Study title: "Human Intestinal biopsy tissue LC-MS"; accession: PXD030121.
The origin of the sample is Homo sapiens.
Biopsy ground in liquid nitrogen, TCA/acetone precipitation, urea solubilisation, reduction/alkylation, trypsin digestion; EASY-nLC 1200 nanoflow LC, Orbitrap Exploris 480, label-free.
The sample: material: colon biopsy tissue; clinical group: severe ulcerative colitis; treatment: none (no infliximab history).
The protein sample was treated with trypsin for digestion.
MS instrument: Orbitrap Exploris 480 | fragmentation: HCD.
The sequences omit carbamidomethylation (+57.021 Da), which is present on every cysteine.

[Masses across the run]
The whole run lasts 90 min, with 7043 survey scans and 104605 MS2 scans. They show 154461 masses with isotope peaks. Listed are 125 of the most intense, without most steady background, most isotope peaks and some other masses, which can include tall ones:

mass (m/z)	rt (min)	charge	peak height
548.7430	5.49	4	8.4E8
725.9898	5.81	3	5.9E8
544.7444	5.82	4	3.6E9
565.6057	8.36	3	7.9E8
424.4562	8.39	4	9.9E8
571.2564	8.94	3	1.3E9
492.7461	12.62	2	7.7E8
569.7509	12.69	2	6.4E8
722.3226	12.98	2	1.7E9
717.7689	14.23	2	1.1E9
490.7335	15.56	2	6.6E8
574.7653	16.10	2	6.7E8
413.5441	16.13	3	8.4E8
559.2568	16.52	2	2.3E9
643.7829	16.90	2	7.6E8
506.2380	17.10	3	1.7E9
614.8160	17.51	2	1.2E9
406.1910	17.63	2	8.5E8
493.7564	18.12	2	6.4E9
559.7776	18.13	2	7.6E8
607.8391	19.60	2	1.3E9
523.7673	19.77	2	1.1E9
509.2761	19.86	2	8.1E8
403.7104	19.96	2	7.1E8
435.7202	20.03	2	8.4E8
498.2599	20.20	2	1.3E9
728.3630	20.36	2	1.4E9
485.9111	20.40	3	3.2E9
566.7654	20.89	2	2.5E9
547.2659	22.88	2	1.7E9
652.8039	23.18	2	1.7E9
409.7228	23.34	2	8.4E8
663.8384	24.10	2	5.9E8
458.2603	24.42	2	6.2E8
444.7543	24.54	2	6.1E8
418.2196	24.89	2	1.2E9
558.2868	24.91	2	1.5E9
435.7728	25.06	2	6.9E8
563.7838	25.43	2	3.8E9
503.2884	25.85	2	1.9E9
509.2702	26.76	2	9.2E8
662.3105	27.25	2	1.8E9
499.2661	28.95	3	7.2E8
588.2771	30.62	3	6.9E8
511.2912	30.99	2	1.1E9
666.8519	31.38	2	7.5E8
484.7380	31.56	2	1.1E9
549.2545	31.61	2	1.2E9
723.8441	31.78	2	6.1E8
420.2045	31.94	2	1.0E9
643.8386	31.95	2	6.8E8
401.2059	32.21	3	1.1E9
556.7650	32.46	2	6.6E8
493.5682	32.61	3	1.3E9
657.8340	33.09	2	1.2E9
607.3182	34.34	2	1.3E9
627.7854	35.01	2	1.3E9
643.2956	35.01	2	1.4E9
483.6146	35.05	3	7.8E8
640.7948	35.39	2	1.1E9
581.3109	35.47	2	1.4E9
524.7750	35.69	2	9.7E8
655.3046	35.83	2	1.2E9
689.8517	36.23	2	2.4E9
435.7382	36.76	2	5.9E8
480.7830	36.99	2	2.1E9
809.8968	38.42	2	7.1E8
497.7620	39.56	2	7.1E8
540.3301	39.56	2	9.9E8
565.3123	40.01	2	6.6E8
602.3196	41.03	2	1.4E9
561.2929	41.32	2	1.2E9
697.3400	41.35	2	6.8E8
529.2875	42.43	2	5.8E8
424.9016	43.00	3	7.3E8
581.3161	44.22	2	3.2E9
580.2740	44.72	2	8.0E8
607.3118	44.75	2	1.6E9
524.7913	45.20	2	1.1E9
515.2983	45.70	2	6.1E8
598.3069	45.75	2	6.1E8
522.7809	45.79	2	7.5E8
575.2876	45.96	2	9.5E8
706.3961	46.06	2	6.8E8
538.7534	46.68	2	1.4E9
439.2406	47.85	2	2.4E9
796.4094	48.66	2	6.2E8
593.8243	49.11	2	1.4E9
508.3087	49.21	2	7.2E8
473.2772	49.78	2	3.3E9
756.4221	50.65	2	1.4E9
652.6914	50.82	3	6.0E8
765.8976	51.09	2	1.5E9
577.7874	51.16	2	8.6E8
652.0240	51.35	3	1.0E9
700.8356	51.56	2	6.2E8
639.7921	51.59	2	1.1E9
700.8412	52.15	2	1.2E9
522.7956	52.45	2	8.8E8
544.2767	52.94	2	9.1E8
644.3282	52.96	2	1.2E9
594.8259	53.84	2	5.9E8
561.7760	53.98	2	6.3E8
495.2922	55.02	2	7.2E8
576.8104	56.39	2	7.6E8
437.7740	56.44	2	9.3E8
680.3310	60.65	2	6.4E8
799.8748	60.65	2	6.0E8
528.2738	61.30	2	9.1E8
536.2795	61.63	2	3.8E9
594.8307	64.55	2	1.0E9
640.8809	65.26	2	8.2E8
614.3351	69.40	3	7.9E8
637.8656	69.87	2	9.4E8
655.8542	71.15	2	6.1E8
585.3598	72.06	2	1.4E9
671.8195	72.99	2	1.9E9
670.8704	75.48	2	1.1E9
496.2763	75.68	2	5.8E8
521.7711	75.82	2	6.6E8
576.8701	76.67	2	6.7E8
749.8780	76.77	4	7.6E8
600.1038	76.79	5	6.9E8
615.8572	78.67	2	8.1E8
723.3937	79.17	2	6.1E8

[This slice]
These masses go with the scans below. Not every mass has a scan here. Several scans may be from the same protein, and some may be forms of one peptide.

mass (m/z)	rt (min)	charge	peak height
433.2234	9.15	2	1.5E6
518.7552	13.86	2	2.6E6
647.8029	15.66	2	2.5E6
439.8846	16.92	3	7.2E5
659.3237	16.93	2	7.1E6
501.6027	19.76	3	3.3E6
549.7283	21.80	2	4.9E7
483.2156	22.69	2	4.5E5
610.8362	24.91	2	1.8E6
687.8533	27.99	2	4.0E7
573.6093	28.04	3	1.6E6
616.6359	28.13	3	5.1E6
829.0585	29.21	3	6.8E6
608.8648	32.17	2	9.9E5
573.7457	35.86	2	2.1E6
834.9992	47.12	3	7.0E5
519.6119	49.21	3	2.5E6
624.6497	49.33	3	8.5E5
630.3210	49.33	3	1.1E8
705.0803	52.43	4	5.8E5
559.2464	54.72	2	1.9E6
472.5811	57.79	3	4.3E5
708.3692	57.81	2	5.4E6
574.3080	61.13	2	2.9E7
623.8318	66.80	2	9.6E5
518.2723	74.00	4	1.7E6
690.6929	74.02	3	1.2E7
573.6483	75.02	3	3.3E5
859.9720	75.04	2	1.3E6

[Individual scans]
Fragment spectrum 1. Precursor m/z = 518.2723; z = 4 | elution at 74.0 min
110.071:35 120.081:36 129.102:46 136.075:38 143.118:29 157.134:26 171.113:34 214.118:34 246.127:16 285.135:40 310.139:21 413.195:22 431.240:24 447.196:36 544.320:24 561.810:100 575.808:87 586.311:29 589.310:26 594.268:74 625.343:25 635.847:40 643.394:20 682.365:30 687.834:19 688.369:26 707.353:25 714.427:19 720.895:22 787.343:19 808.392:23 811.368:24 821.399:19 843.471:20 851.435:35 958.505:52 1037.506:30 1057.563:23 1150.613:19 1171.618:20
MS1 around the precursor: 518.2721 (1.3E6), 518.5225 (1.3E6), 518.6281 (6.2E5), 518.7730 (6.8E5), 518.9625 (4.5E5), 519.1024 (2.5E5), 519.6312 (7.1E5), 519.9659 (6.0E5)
Ions assigned:
m/z 310.14: y2
m/z 447.20: y3
m/z 594.27: y4
m/z 707.35: y5
m/z 821.40: y6
m/z 1150.61: b10
m/z 575.81: b10^2
m/z 625.34: b11^2
m/z 682.37: b12^2
m/z 413.20: int. FHQ
m/z 110.07: immonium H
m/z 120.08: immonium F
m/z 136.08: immonium Y
Top hit: TKLEEHLEGIVNIFHQY (prob. 90%)

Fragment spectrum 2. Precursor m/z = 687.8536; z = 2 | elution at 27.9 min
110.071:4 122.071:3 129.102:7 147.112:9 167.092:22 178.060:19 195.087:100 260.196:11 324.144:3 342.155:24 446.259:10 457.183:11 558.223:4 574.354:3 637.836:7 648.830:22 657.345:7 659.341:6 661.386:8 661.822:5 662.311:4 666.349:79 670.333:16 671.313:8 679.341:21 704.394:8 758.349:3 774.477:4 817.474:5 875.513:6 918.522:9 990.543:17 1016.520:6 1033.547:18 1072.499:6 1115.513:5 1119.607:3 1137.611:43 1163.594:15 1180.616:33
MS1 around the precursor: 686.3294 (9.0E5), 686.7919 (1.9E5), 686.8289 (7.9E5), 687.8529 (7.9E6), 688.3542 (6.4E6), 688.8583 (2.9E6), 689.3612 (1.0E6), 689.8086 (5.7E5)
Ions assigned:
m/z 147.11: y1
m/z 260.20: y2
m/z 446.26: y4
m/z 704.39: y6
m/z 817.47: y7
m/z 918.52: y8
m/z 1033.55: y9
m/z 1180.62: y10
m/z 659.34: y11^2
m/z 195.09: b2
m/z 342.16: b3
m/z 457.18: b4
m/z 558.22: b5
m/z 671.31: b6
m/z 758.35: b7
m/z 1115.51: b10
m/z 129.10: y1-H2O
m/z 1016.52: y9-NH3
m/z 1163.59: y10-NH3
m/z 324.14: b3-H2O
m/z 167.09: a2
m/z 679.34: precursor-NH3^2
m/z 110.07: immonium H
Top hit: GHFDTLSK[+43.0058]GELK (prob. 80%)

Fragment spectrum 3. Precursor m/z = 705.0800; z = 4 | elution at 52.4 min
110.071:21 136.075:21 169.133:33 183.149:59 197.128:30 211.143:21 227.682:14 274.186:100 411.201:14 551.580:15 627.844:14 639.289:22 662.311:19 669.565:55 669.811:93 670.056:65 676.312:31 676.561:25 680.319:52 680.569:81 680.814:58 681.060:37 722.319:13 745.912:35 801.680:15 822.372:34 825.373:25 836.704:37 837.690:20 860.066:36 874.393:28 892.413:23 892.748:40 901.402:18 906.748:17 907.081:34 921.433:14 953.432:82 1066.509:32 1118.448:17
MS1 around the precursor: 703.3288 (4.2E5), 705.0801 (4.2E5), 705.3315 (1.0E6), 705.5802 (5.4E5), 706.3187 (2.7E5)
Ions assigned:
m/z 274.19: y2
m/z 662.31: y6
m/z 825.37: y7
m/z 953.43: y9
m/z 1066.51: y10
m/z 836.70: y21^3
m/z 874.39: y22^3
m/z 906.75: y23^3
m/z 197.13: b2
m/z 411.20: b7^2
m/z 169.13: a2
m/z 110.07: immonium H
m/z 136.08: immonium Y
m/z 907.08: y23^3 13C
Top hit: VPIMENHICDAK[+43.0058]YHLGAYTGDDVR (prob. 35%)

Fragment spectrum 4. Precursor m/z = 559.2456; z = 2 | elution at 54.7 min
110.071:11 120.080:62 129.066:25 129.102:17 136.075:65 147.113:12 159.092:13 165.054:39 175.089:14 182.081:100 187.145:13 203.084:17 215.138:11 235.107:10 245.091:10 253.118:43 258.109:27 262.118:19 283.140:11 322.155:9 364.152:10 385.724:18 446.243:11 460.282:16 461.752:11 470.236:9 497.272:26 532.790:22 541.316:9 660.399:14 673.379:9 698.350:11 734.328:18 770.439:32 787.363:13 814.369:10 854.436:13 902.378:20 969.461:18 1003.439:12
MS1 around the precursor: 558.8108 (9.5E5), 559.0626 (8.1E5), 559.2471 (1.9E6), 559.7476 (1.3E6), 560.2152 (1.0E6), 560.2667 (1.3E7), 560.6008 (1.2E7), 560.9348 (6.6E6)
Ions assigned:
m/z 182.08: y1
m/z 253.12: y2
m/z 129.07: b2
m/z 258.11: b3
m/z 734.33: b7
m/z 235.11: y2-H2O
m/z 364.15: int. EYA
m/z 136.08: immonium Y
Top hit: GAEIEYAMAY (prob. 99%)

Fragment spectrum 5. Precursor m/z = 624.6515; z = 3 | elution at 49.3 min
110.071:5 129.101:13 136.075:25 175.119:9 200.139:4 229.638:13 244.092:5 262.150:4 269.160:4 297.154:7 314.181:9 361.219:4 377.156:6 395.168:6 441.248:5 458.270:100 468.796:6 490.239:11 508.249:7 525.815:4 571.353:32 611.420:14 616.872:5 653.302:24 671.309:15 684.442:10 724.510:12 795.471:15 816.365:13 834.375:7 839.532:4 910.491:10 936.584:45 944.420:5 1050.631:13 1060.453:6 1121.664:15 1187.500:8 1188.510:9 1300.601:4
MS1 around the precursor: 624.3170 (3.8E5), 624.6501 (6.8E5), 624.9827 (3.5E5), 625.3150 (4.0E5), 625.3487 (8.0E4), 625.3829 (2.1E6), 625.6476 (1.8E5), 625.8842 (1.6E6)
Ions assigned:
m/z 175.12: y1
m/z 262.15: y2
m/z 361.22: y3
m/z 458.27: y4
m/z 229.64: y4^2
m/z 571.35: y5
m/z 684.44: y6
m/z 795.47: y7
m/z 910.49: y8
m/z 395.17: b3
m/z 508.25: b4
m/z 671.31: b5
m/z 834.38: b6
m/z 441.25: y4-NH3
m/z 377.16: b3-H2O
m/z 490.24: b4-H2O
m/z 653.30: b5-H2O
m/z 816.37: b6-H2O
m/z 944.42: b7-H2O
m/z 244.09: int. QD
m/z 110.07: immonium H
m/z 136.08: immonium Y
Top hit: EQHLYYQDQ[-17.0265]LLPVSR (prob. 40%)

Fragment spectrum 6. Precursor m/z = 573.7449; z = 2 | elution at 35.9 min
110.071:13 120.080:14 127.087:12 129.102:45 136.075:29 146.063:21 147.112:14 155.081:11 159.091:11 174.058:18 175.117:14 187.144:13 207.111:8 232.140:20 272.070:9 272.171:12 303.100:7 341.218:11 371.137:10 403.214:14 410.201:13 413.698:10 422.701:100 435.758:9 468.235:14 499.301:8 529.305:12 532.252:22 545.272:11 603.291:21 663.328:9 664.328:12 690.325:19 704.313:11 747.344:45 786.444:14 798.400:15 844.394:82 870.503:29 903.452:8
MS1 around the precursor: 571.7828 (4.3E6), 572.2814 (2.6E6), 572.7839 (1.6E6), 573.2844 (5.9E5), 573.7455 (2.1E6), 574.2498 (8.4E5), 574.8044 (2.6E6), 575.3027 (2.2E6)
Ions assigned:
m/z 175.12: y1
m/z 272.17: y2
m/z 403.21: y3
m/z 532.25: y4
m/z 603.29: y5
m/z 690.33: y6
m/z 747.34: y7
m/z 844.39: y8
m/z 422.70: y8^2
m/z 174.06: b1
m/z 303.10: b2
m/z 413.70: y8-H2O^2
m/z 146.06: a1
m/z 127.09: int. PG-CO
m/z 155.08: int. PG
Top hit: [+42.0106]-MEPGSAEMPR (prob. 99%)

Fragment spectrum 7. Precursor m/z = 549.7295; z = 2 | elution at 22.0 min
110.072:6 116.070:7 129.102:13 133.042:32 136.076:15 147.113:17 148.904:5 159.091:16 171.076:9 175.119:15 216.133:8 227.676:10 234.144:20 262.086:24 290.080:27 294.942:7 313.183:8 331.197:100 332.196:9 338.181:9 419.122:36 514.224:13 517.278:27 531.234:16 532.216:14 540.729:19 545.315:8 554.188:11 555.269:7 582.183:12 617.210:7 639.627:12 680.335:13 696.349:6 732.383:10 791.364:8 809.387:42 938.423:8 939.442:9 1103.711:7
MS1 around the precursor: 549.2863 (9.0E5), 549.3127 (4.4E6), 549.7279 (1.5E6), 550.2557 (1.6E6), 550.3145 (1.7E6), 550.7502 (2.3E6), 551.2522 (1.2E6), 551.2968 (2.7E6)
Ions assigned:
m/z 147.11: y1
m/z 234.14: y2
m/z 331.20: y3
m/z 517.28: y4
m/z 680.34: y5
m/z 809.39: y6
m/z 938.42: y7
m/z 290.08: b2
m/z 419.12: b3
m/z 582.18: b4
m/z 129.10: y1-H2O
m/z 216.13: y2-H2O
m/z 313.18: y3-H2O
m/z 791.36: y6-H2O
m/z 133.04: a1
m/z 262.09: a2
m/z 554.19: a4
m/z 540.73: precursor-H2O^2
m/z 136.08: immonium Y
m/z 159.09: immonium W
Top hit: CEEYWPSK (prob. 99%)

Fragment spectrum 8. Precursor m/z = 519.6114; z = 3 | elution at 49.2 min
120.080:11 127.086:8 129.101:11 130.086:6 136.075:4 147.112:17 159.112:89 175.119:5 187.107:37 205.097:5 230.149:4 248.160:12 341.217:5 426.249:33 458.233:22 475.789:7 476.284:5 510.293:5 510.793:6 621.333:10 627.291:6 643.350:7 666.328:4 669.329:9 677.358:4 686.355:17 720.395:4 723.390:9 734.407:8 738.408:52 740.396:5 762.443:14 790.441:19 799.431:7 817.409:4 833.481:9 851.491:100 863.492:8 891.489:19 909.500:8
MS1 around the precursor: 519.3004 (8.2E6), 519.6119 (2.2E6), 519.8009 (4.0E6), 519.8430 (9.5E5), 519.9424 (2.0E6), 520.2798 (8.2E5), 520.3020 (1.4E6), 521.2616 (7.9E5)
Ions assigned:
m/z 175.12: y1
m/z 458.23: y4
m/z 686.36: y6
m/z 799.43: y7
m/z 669.33: y6-NH3
m/z 627.29: b7-H2O
Top hit: LCAAAASILGK[+43.0058]PADR (prob. 40%)

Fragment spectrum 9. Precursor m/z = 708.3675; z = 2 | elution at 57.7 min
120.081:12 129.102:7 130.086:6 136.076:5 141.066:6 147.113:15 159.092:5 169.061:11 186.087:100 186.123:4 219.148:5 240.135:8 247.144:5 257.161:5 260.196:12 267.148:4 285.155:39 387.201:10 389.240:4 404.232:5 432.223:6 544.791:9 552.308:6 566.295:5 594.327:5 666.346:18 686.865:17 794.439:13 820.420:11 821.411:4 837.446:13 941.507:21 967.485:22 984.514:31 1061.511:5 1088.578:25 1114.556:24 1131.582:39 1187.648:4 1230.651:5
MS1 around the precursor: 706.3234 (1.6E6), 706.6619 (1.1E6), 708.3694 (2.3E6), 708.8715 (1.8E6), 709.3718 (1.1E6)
Ions assigned:
m/z 147.11: y1
m/z 260.20: y2
m/z 389.24: y3
m/z 552.31: y4
m/z 666.35: y5
m/z 837.45: y6
m/z 984.51: y7
m/z 1131.58: y8
m/z 566.30: y8^2
m/z 1230.65: y9
m/z 186.09: b2
m/z 285.16: b3
m/z 432.22: b4
m/z 129.10: y1-H2O
m/z 130.09: y1-NH3
m/z 820.42: y6-NH3
m/z 967.49: y7-NH3
m/z 1114.56: y8-NH3
m/z 169.06: b2-NH3
m/z 267.15: b3-H2O
m/z 257.16: a3
m/z 404.23: a4
m/z 219.15: int. VF-CO
m/z 247.14: int. VF
m/z 120.08: immonium F
m/z 136.08: immonium Y
Top hit: ANVFFK[+43.0058]NYEIK (prob. 90%)

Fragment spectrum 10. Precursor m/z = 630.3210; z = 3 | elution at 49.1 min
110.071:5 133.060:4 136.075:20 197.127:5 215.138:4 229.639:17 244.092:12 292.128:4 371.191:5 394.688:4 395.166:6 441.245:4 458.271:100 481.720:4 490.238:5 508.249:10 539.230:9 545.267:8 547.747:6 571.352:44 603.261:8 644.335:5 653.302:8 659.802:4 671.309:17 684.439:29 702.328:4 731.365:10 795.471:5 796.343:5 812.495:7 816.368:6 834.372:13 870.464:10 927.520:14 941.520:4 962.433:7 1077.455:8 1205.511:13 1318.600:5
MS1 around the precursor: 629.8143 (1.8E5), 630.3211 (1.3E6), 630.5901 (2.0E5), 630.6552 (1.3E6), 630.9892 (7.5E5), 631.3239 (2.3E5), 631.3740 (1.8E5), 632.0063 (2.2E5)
Ions assigned:
m/z 458.27: y4
m/z 229.64: y4^2
m/z 571.35: y5
m/z 684.44: y6
m/z 812.50: y7
m/z 927.52: y8
m/z 395.17: b3
m/z 508.25: b4
m/z 671.31: b5
m/z 834.37: b6
m/z 962.43: b7
m/z 481.72: b7^2
m/z 1077.46: b8
m/z 539.23: b8^2
m/z 1205.51: b9
m/z 603.26: b9^2
m/z 1318.60: b10
m/z 659.80: b10^2
m/z 441.25: y4-NH3
m/z 795.47: y7-NH3
m/z 490.24: b4-H2O
m/z 653.30: b5-H2O
m/z 816.37: b6-H2O
m/z 197.13: int. PV
m/z 244.09: int. QD
m/z 292.13: int. YQ
m/z 110.07: immonium H
m/z 136.08: immonium Y
Top hit: EQHLYYQDQLLPVSR (prob. 99%)

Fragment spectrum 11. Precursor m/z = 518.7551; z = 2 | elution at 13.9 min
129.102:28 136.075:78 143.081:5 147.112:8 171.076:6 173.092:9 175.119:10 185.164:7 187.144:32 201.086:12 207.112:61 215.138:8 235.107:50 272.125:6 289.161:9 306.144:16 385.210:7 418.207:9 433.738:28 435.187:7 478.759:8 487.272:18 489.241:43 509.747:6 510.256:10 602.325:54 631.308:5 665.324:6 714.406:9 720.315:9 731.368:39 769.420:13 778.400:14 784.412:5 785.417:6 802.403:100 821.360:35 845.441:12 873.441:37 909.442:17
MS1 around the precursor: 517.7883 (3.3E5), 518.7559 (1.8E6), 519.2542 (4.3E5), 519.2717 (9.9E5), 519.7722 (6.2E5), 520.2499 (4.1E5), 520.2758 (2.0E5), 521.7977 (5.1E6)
Ions assigned:
m/z 175.12: y1
m/z 289.16: y2
m/z 418.21: y3
m/z 489.24: y4
m/z 602.33: y5
m/z 731.37: y6
m/z 802.40: y7
m/z 873.44: y8
m/z 235.11: b2
m/z 306.14: b3
m/z 435.19: b4
m/z 207.11: a2
m/z 509.75: precursor-H2O^2
m/z 143.08: int. AA
m/z 173.09: int. AE-CO
m/z 201.09: int. AE
m/z 272.13: int. AAE
m/z 385.21: int. AAEL
m/z 136.08: immonium Y
Top hit: YAAELAENR (prob. 99%)

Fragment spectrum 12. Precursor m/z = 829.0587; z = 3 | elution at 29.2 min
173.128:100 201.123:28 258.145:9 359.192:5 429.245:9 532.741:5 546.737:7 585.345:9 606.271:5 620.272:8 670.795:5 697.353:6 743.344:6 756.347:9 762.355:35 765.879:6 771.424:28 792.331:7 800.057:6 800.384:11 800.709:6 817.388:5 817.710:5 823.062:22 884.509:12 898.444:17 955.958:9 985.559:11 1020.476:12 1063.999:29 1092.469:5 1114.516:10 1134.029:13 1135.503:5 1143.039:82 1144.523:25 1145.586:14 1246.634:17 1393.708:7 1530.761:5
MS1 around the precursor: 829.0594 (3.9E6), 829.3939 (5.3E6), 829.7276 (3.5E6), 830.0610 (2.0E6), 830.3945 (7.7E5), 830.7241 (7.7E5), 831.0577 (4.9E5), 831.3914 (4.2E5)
Ions assigned:
m/z 429.25: y4
m/z 585.35: y5
m/z 771.42: y6
m/z 884.51: y7
m/z 985.56: y8
m/z 1145.59: y9
m/z 1246.63: y10
m/z 1393.71: y11
m/z 697.35: y11^2
m/z 1530.76: y12
m/z 765.88: y12^2
m/z 898.44: y14^2
m/z 955.96: y15^2
m/z 1020.48: y16^2
m/z 1064.00: y17^2
m/z 1114.52: y18^2
m/z 743.34: y18^3
m/z 762.36: y19^3
m/z 201.12: b2
m/z 258.15: b3
m/z 359.19: b4
m/z 1092.47: b10
m/z 546.74: b10^2
m/z 620.27: b11^2
m/z 670.80: b12^2
m/z 1134.03: y19-H2O^2
m/z 792.33: b14-H2O^2
m/z 173.13: a2
m/z 823.06: precursor-H2O^3
Top hit: SLGTSEDHQHFTCTIWRPQGK (prob. 99%)

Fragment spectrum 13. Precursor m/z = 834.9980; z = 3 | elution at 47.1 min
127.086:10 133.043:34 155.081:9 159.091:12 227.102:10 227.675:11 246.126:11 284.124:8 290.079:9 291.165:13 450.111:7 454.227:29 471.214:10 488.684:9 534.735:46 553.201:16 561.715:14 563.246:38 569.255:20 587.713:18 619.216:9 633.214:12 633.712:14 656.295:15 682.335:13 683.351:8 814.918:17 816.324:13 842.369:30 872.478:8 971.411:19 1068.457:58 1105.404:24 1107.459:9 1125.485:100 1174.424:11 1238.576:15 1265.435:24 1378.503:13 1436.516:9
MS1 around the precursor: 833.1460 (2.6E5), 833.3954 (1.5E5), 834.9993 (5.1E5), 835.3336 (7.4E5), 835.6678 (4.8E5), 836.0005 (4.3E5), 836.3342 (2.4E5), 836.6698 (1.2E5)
Ions assigned:
m/z 291.17: y3
m/z 454.23: y4
m/z 569.26: y5
m/z 682.34: y6
m/z 842.37: y7
m/z 971.41: y8
m/z 1068.46: y9
m/z 534.74: y9^2
m/z 1125.49: y10
m/z 563.25: y10^2
m/z 1238.58: y11
m/z 471.21: b3
m/z 656.30: b5
m/z 816.32: b6
m/z 488.68: b7^2
m/z 1105.40: b8
m/z 553.20: b8^2
m/z 1265.44: b9
m/z 633.21: b9^2
m/z 1378.50: b10
m/z 1107.46: y10-H2O
m/z 227.10: b3-H2O^2
m/z 284.12: b4-H2O^2
m/z 127.09: int. GP-CO
m/z 155.08: int. GP
m/z 290.08: int. CE
m/z 450.11: int. CCE
m/z 133.04: immonium C(cam)
m/z 159.09: immonium W
m/z 633.71: b9^2 13C
Top hit: WFHNACCECIGPECIDYGSK (prob. 99%)

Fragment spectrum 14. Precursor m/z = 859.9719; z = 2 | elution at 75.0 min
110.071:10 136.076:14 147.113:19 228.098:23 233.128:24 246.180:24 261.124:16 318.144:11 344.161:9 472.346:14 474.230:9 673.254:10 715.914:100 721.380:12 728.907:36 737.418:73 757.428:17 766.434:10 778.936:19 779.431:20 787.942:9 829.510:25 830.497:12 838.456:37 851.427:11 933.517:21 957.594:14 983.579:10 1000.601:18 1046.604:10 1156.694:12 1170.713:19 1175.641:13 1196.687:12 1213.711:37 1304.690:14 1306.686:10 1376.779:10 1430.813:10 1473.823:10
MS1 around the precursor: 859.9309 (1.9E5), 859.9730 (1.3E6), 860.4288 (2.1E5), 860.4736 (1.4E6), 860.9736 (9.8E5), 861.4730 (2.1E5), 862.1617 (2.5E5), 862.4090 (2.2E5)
Ions assigned:
m/z 147.11: y1
m/z 246.18: y2
m/z 472.35: y4
m/z 829.51: y7
m/z 1000.60: y8
m/z 1156.69: y10
m/z 1213.71: y11
m/z 1376.78: y12
m/z 1473.82: y13
m/z 737.42: y13^2
m/z 787.94: y14^2
m/z 983.58: y8-NH3
m/z 1196.69: y11-NH3
m/z 728.91: y13-NH3^2
m/z 778.94: y14-H2O^2
m/z 779.43: y14-NH3^2
m/z 228.10: b3-H2O
m/z 233.13: int. PY-CO
m/z 261.12: int. PY
m/z 318.14: int. PYG
m/z 474.23: int. PYGGV
m/z 136.08: immonium Y
Top hit: GSTPYGGVK[+43.0058]LEDLIVK (prob. 90%)

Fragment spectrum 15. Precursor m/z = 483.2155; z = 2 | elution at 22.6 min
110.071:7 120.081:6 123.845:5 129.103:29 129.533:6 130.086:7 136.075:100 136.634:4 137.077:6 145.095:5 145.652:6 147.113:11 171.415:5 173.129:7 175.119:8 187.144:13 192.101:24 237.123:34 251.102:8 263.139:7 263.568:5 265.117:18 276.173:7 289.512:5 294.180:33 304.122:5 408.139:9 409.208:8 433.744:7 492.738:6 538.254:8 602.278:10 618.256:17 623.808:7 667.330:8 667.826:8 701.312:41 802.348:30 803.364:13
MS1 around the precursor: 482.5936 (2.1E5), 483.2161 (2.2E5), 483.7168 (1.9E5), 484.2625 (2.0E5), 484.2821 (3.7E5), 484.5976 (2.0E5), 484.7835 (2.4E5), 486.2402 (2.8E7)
Ions assigned:
m/z 147.11: y1
m/z 294.18: y2
m/z 409.21: y3
m/z 538.25: y4
m/z 701.31: y5
m/z 802.35: y6
m/z 265.12: b2
m/z 129.10: y1-H2O
m/z 130.09: y1-NH3
m/z 237.12: a2
m/z 408.14: int. YED
m/z 120.08: immonium F
m/z 136.08: immonium Y
m/z 137.08: immonium Y 13C
Top hit: YTYEDFK (prob. 99%)

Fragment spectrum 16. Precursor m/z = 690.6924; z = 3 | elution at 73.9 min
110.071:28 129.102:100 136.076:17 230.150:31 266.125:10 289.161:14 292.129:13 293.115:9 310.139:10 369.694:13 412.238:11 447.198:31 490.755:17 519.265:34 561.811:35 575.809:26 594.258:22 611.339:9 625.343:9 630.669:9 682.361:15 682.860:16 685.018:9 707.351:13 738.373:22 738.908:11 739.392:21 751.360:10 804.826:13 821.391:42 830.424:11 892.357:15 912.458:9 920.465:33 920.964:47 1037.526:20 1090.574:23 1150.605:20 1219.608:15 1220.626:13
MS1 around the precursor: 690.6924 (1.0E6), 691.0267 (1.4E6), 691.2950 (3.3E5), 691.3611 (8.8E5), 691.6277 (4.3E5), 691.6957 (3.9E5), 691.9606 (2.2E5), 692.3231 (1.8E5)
Same neutral mass as scan 1, at another charge and at about the same time. The peaks in common include that scan's b10, b10^2, b11^2, b12^2, y2, y3, y5 and y6.
Ions assigned:
m/z 310.14: y2
m/z 447.20: y3
m/z 707.35: y5
m/z 821.39: y6
m/z 920.47: y7
m/z 1090.57: y9
m/z 1219.61: y10
m/z 920.96: y15^2
m/z 230.15: b2
m/z 738.37: b6
m/z 369.69: b6^2
m/z 490.76: b8^2
m/z 1037.53: b9
m/z 519.27: b9^2
m/z 1150.61: b10
m/z 575.81: b10^2
m/z 625.34: b11^2
m/z 682.36: b12^2
m/z 738.91: b13^2
m/z 292.13: y2-H2O
m/z 293.12: y2-NH3
m/z 912.46: y15-NH3^2
m/z 685.02: precursor-NH3^3
m/z 266.13: int. HQ
m/z 110.07: immonium H
m/z 136.08: immonium Y
m/z 682.86: b12^2 13C
Top hit: TKLEEHLEGIVNIFHQY (prob. 99%)

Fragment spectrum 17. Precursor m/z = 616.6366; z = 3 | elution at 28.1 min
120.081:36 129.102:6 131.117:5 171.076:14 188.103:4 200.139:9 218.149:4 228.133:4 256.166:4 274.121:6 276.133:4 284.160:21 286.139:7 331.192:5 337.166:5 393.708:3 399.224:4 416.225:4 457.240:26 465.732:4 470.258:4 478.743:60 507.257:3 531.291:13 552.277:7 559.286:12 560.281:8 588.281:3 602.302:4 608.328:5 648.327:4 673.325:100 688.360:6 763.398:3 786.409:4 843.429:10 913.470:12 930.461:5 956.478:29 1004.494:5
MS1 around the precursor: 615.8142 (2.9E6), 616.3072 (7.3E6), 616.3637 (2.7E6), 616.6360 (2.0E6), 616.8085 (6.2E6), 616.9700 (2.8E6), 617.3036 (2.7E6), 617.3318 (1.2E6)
Ions assigned: no assignments
Top hit: not identified

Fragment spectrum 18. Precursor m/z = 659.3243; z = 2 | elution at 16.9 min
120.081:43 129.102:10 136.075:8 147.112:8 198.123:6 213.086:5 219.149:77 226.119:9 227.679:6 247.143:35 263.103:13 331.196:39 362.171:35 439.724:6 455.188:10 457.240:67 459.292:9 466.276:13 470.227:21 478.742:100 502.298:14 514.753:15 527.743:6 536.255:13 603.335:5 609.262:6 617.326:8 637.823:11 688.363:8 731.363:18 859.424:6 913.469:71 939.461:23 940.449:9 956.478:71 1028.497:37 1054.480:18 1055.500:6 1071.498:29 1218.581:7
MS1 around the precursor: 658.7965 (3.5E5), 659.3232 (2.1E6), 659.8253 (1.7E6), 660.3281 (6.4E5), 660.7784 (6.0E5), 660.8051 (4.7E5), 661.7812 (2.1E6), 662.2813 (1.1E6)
Ions assigned:
m/z 147.11: y1
m/z 331.20: y3
m/z 502.30: y4
m/z 617.33: y5
m/z 731.36: y6
m/z 859.42: y7
m/z 956.48: y8
m/z 478.74: y8^2
m/z 1071.50: y9
m/z 536.26: y9^2
m/z 1218.58: y10
m/z 247.14: b2
m/z 362.17: b3
m/z 129.10: y1-H2O
m/z 470.23: y8-NH3^2
m/z 1054.48: y9-NH3
m/z 527.74: y9-NH3^2
m/z 219.15: a2
m/z 198.12: int. PQ-CO
m/z 213.09: int. DP
m/z 226.12: int. PQ
m/z 263.10: int. FD
m/z 455.19: int. DPQN
m/z 120.08: immonium F
Top hit: VFDPQNDK[+43.0058]PSK (prob. 90%)

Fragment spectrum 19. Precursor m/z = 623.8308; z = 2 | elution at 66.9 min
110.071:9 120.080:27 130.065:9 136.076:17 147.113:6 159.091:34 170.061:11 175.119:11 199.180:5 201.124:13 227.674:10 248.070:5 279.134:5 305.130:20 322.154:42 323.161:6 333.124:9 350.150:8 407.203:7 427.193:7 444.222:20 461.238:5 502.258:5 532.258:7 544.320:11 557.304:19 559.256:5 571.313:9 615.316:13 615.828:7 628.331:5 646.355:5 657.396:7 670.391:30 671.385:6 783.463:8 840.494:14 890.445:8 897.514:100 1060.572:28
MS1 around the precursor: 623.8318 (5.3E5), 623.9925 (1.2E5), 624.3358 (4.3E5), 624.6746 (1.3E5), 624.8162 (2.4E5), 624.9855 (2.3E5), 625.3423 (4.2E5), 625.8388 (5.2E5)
Ions assigned:
m/z 175.12: y1
m/z 444.22: y4
m/z 557.30: y5
m/z 670.39: y6
m/z 840.49: y8
m/z 897.51: y9
m/z 1060.57: y10
m/z 350.15: b2
m/z 427.19: y4-NH3
m/z 322.15: a2
m/z 615.32: precursor-NH3^2
m/z 136.08: immonium Y
m/z 159.09: immonium W
Top hit: WYGGILLGPDR (prob. 99%)

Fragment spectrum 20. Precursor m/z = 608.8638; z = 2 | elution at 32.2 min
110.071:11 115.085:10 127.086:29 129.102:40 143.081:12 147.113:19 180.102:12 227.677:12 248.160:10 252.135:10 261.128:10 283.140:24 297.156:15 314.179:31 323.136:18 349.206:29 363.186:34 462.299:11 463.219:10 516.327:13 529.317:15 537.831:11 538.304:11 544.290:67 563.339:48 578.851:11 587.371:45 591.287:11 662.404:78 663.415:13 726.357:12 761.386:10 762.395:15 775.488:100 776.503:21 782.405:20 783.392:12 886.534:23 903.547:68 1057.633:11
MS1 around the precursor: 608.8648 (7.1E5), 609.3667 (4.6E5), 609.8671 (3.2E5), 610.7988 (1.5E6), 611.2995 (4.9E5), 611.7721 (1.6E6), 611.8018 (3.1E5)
Ions assigned:
m/z 147.11: y1
m/z 248.16: y2
m/z 349.21: y3
m/z 462.30: y4
m/z 563.34: y5
m/z 662.40: y6
m/z 775.49: y7
m/z 903.55: y8
m/z 537.83: y9^2
m/z 143.08: b2
m/z 314.18: b3
m/z 129.10: y1-H2O
m/z 886.53: y8-NH3
m/z 1057.63: y9-NH3
m/z 529.32: y9-NH3^2
m/z 297.16: b3-NH3
m/z 538.30: b5-NH3
m/z 115.09: a2
Top hit: AAK[+43.0058]QLVTITTK (prob. 90%)

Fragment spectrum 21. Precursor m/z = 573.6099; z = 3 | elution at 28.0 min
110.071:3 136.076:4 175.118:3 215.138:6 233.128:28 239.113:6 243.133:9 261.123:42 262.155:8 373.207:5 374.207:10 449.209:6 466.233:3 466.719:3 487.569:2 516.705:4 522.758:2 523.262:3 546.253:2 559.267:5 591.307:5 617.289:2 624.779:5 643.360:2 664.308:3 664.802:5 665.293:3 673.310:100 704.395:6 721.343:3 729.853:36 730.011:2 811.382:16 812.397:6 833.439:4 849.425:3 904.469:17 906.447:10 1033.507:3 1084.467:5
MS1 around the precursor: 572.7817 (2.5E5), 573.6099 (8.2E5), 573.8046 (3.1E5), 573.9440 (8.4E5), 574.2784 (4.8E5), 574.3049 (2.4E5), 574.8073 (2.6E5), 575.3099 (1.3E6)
Ions assigned:
m/z 175.12: y1
m/z 617.29: y5
m/z 466.23: y8^2
m/z 559.27: y10^2
m/z 624.78: y11^2
m/z 673.31: y12^2
m/z 449.21: y12^3
m/z 729.85: y13^2
m/z 811.38: y14^2
m/z 261.12: b2
m/z 374.21: b3
m/z 664.31: y12-H2O^2
m/z 664.80: y12-NH3^2
m/z 721.34: y13-NH3^2
m/z 233.13: a2
m/z 136.08: immonium Y
Top hit: PYLPMGEASRPEESR (prob. 99%)

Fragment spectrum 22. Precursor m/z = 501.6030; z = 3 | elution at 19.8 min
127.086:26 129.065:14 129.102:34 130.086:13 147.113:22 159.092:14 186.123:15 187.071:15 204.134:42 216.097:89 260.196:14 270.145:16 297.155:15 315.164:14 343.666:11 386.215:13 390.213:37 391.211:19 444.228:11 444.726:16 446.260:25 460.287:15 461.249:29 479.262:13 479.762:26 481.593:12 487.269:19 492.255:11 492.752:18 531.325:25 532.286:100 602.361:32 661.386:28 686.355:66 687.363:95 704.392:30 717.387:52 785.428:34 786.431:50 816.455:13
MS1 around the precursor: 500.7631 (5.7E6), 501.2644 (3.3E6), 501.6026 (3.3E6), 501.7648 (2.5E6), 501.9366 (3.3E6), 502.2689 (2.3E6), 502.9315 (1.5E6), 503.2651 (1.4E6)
Ions assigned:
m/z 147.11: y1
m/z 260.20: y2
m/z 446.26: y4
m/z 704.39: y6
m/z 186.12: b2
m/z 343.67: b6^2
m/z 129.10: y1-H2O
m/z 130.09: y1-NH3
m/z 687.36: y6-NH3
Top hit: KGHFDTLSK[+43.0058]GELK (prob. 85%)

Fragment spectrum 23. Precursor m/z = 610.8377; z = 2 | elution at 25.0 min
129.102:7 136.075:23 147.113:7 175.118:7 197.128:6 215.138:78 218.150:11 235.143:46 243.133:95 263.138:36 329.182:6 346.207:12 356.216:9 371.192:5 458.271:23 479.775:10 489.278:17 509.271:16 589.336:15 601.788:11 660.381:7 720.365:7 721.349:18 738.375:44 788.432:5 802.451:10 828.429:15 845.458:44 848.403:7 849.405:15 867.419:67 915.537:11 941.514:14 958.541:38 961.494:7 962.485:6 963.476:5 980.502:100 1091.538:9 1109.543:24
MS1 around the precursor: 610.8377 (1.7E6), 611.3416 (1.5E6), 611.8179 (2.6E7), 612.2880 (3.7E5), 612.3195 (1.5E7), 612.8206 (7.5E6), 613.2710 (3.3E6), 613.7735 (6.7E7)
Ions assigned:
m/z 147.11: y1
m/z 958.54: y8
m/z 479.78: y8^2
m/z 263.14: b2
m/z 845.46: b7
m/z 129.10: y1-H2O
m/z 828.43: y7-NH3
m/z 941.51: y8-NH3
m/z 235.14: a2
m/z 136.08: immonium Y
Top hit: VYLPCVLQTK (prob. 45%)
Probably mixed in: LELEQTYQAK (2+), giving y2 218.15, b2 243.13, y3 346.21, b3 356.22, y4 509.27, y6 738.38, y7 867.42, y8 980.50, y9 1109.54

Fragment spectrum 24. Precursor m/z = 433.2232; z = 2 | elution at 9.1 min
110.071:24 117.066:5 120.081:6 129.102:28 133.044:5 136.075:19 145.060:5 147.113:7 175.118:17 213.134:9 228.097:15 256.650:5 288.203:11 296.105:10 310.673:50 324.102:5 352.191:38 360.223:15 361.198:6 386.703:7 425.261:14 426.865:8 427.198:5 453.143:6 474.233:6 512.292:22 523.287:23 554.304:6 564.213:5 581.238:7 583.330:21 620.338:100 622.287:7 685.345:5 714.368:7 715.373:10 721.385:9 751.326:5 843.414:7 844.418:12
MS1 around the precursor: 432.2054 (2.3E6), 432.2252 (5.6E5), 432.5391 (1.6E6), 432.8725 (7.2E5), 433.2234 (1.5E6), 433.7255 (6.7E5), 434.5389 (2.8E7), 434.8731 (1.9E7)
Relative to scan 14, the neutral mass is about 853.50 Da lighter. Shared peaks include that scan's y1. Shifted by that mass, divided by the ion's charge: that scan's y11 to 360.22 (y4 here), y12 to 523.29 (y5 here), y13 to 620.34 (y6 here), y13^2 to 310.67 (y6^2 here), y14^2 to 361.20 (y7^2 here).
Ions assigned:
m/z 147.11: y1
m/z 360.22: y4
m/z 523.29: y5
m/z 620.34: y6
m/z 310.67: y6^2
m/z 721.39: y7
m/z 361.20: y7^2
m/z 145.06: b2
m/z 129.10: y1-H2O
m/z 352.19: y7-H2O^2
m/z 228.10: b3-H2O
m/z 117.07: a2
m/z 474.23: int. PYGGV
m/z 136.08: immonium Y
Top hit: GSTPYGGVK (prob. 99%)
Probably mixed in: KCYEMASHLR (3+), giving y1 175.12, y2 288.20, y3 425.26, y4 512.29, b4 581.24, y5 583.33, y6 714.37, y7 843.41

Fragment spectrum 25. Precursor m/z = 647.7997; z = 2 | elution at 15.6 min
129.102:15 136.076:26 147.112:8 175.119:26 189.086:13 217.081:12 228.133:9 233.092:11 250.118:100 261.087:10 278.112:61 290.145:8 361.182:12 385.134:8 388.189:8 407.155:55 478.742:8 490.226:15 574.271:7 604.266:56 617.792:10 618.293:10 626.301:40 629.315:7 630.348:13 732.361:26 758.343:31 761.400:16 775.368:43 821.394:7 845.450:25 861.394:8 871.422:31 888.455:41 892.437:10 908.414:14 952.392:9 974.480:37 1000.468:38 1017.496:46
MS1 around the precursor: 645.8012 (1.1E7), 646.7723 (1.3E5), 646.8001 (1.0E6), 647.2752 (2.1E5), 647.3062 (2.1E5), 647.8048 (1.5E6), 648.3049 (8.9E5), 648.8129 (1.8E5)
Ions assigned:
m/z 175.12: y1
m/z 290.15: y2
m/z 361.18: y3
m/z 490.23: y4
m/z 604.27: y5
m/z 775.37: y6
m/z 388.19: y6^2
m/z 888.46: y7
m/z 1017.50: y8
m/z 278.11: b2
m/z 407.16: b3
m/z 758.34: y6-NH3
m/z 871.42: y7-NH3
m/z 1000.47: y8-NH3
m/z 261.09: b2-NH3
m/z 250.12: a2
m/z 136.08: immonium Y
Top hit: NYEIK[+43.0058]NEADR (prob. 90%)

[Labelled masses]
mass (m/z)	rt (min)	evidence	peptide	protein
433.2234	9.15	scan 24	GSTPYGGVK	ACAT1
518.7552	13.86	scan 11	YAAELAENR	PTPRJ
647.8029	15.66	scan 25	NYEIK[+43.0058]NEADR	ARPC3
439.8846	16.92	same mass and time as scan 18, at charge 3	VFDPQNDK[+43.0058]PSK	ARPC3
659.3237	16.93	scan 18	VFDPQNDK[+43.0058]PSK	ARPC3
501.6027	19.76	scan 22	KGHFDTLSK[+43.0058]GELK	S100A12
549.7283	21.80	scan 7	CEEYWPSK	PTPRJ
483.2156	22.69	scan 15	YTYEDFK	PTPRJ
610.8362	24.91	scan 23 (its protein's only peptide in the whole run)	VYLPCVLQTK (only a guess)	REV3L, if the peptide is right (rests on one peptide)
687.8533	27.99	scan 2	GHFDTLSK[+43.0058]GELK (uncertain)	S100A12, if the peptide is right
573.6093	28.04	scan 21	PYLPMGEASRPEESR	GIT2
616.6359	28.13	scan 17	unknown	-
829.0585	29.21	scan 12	SLGTSEDHQHFTCTIWRPQGK	MYDGF
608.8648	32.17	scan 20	AAK[+43.0058]QLVTITTK	GIT2
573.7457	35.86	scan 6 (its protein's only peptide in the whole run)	[+42.0106]-MEPGSAEMPR	AMPD3 (rests on one peptide)
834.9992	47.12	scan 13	WFHNACCECIGPECIDYGSK	TWSG1
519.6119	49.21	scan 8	LCAAAASILGK[+43.0058]PADR (only a guess)	DDT (or a close relative), if the peptide is right
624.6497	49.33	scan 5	EQHLYYQDQ[-17.0265]LLPVSR (only a guess)	TPSB2 (or a close relative), if the peptide is right
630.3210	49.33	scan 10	EQHLYYQDQLLPVSR	TPSB2 (or a close relative)
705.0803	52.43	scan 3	VPIMENHICDAK[+43.0058]YHLGAYTGDDVR (only a guess)	TPSB2 (or a close relative), if the peptide is right
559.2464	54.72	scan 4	GAEIEYAMAY	MYDGF
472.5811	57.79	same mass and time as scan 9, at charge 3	ANVFFK[+43.0058]NYEIK	ARPC3
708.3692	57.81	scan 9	ANVFFK[+43.0058]NYEIK	ARPC3
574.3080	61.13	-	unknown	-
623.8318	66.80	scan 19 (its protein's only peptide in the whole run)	WYGGILLGPDR	IMPACT (rests on one peptide)
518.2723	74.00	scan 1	TKLEEHLEGIVNIFHQY	S100A12
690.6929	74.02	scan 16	TKLEEHLEGIVNIFHQY	S100A12
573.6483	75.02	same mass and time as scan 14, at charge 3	GSTPYGGVK[+43.0058]LEDLIVK	ACAT1
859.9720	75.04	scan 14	GSTPYGGVK[+43.0058]LEDLIVK	ACAT1

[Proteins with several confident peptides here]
- Scans 1, 16 and 22: 2 peptides of Protein S100-A12 (S100A12, P80511). These scans cover residues 2-18 and 22-34 of its 92 residues. Scan 2 may belong here too.
- Scans 4 and 12: 2 peptides of Myeloid-derived growth factor (MYDGF, Q969H8). These scans cover residues 80-100 and 114-123 of its 173 residues.
- Scans 7, 11 and 15: 3 peptides of Receptor-type tyrosine-protein phosphatase eta (PTPRJ, Q12913). These scans cover residues 869-875, 1058-1066 and 1149-1156 of its 1337 residues.
- Scans 9, 18 and 25: 3 peptides of Actin-related protein 2/3 complex subunit 3 (ARPC3, O15145). These scans cover residues 51-66 and 148-158 of its 178 residues.
- Scans 14 and 24: 2 peptides of Acetyl-CoA acetyltransferase, mitochondrial (ACAT1, P24752). These scans cover residues 166-181 of its 427 residues.
- Scans 20 and 21: 2 peptides of ARF GTPase-activating protein GIT2 (GIT2, Q14161). These scans cover residues 524-538 and 745-755 of its 759 residues.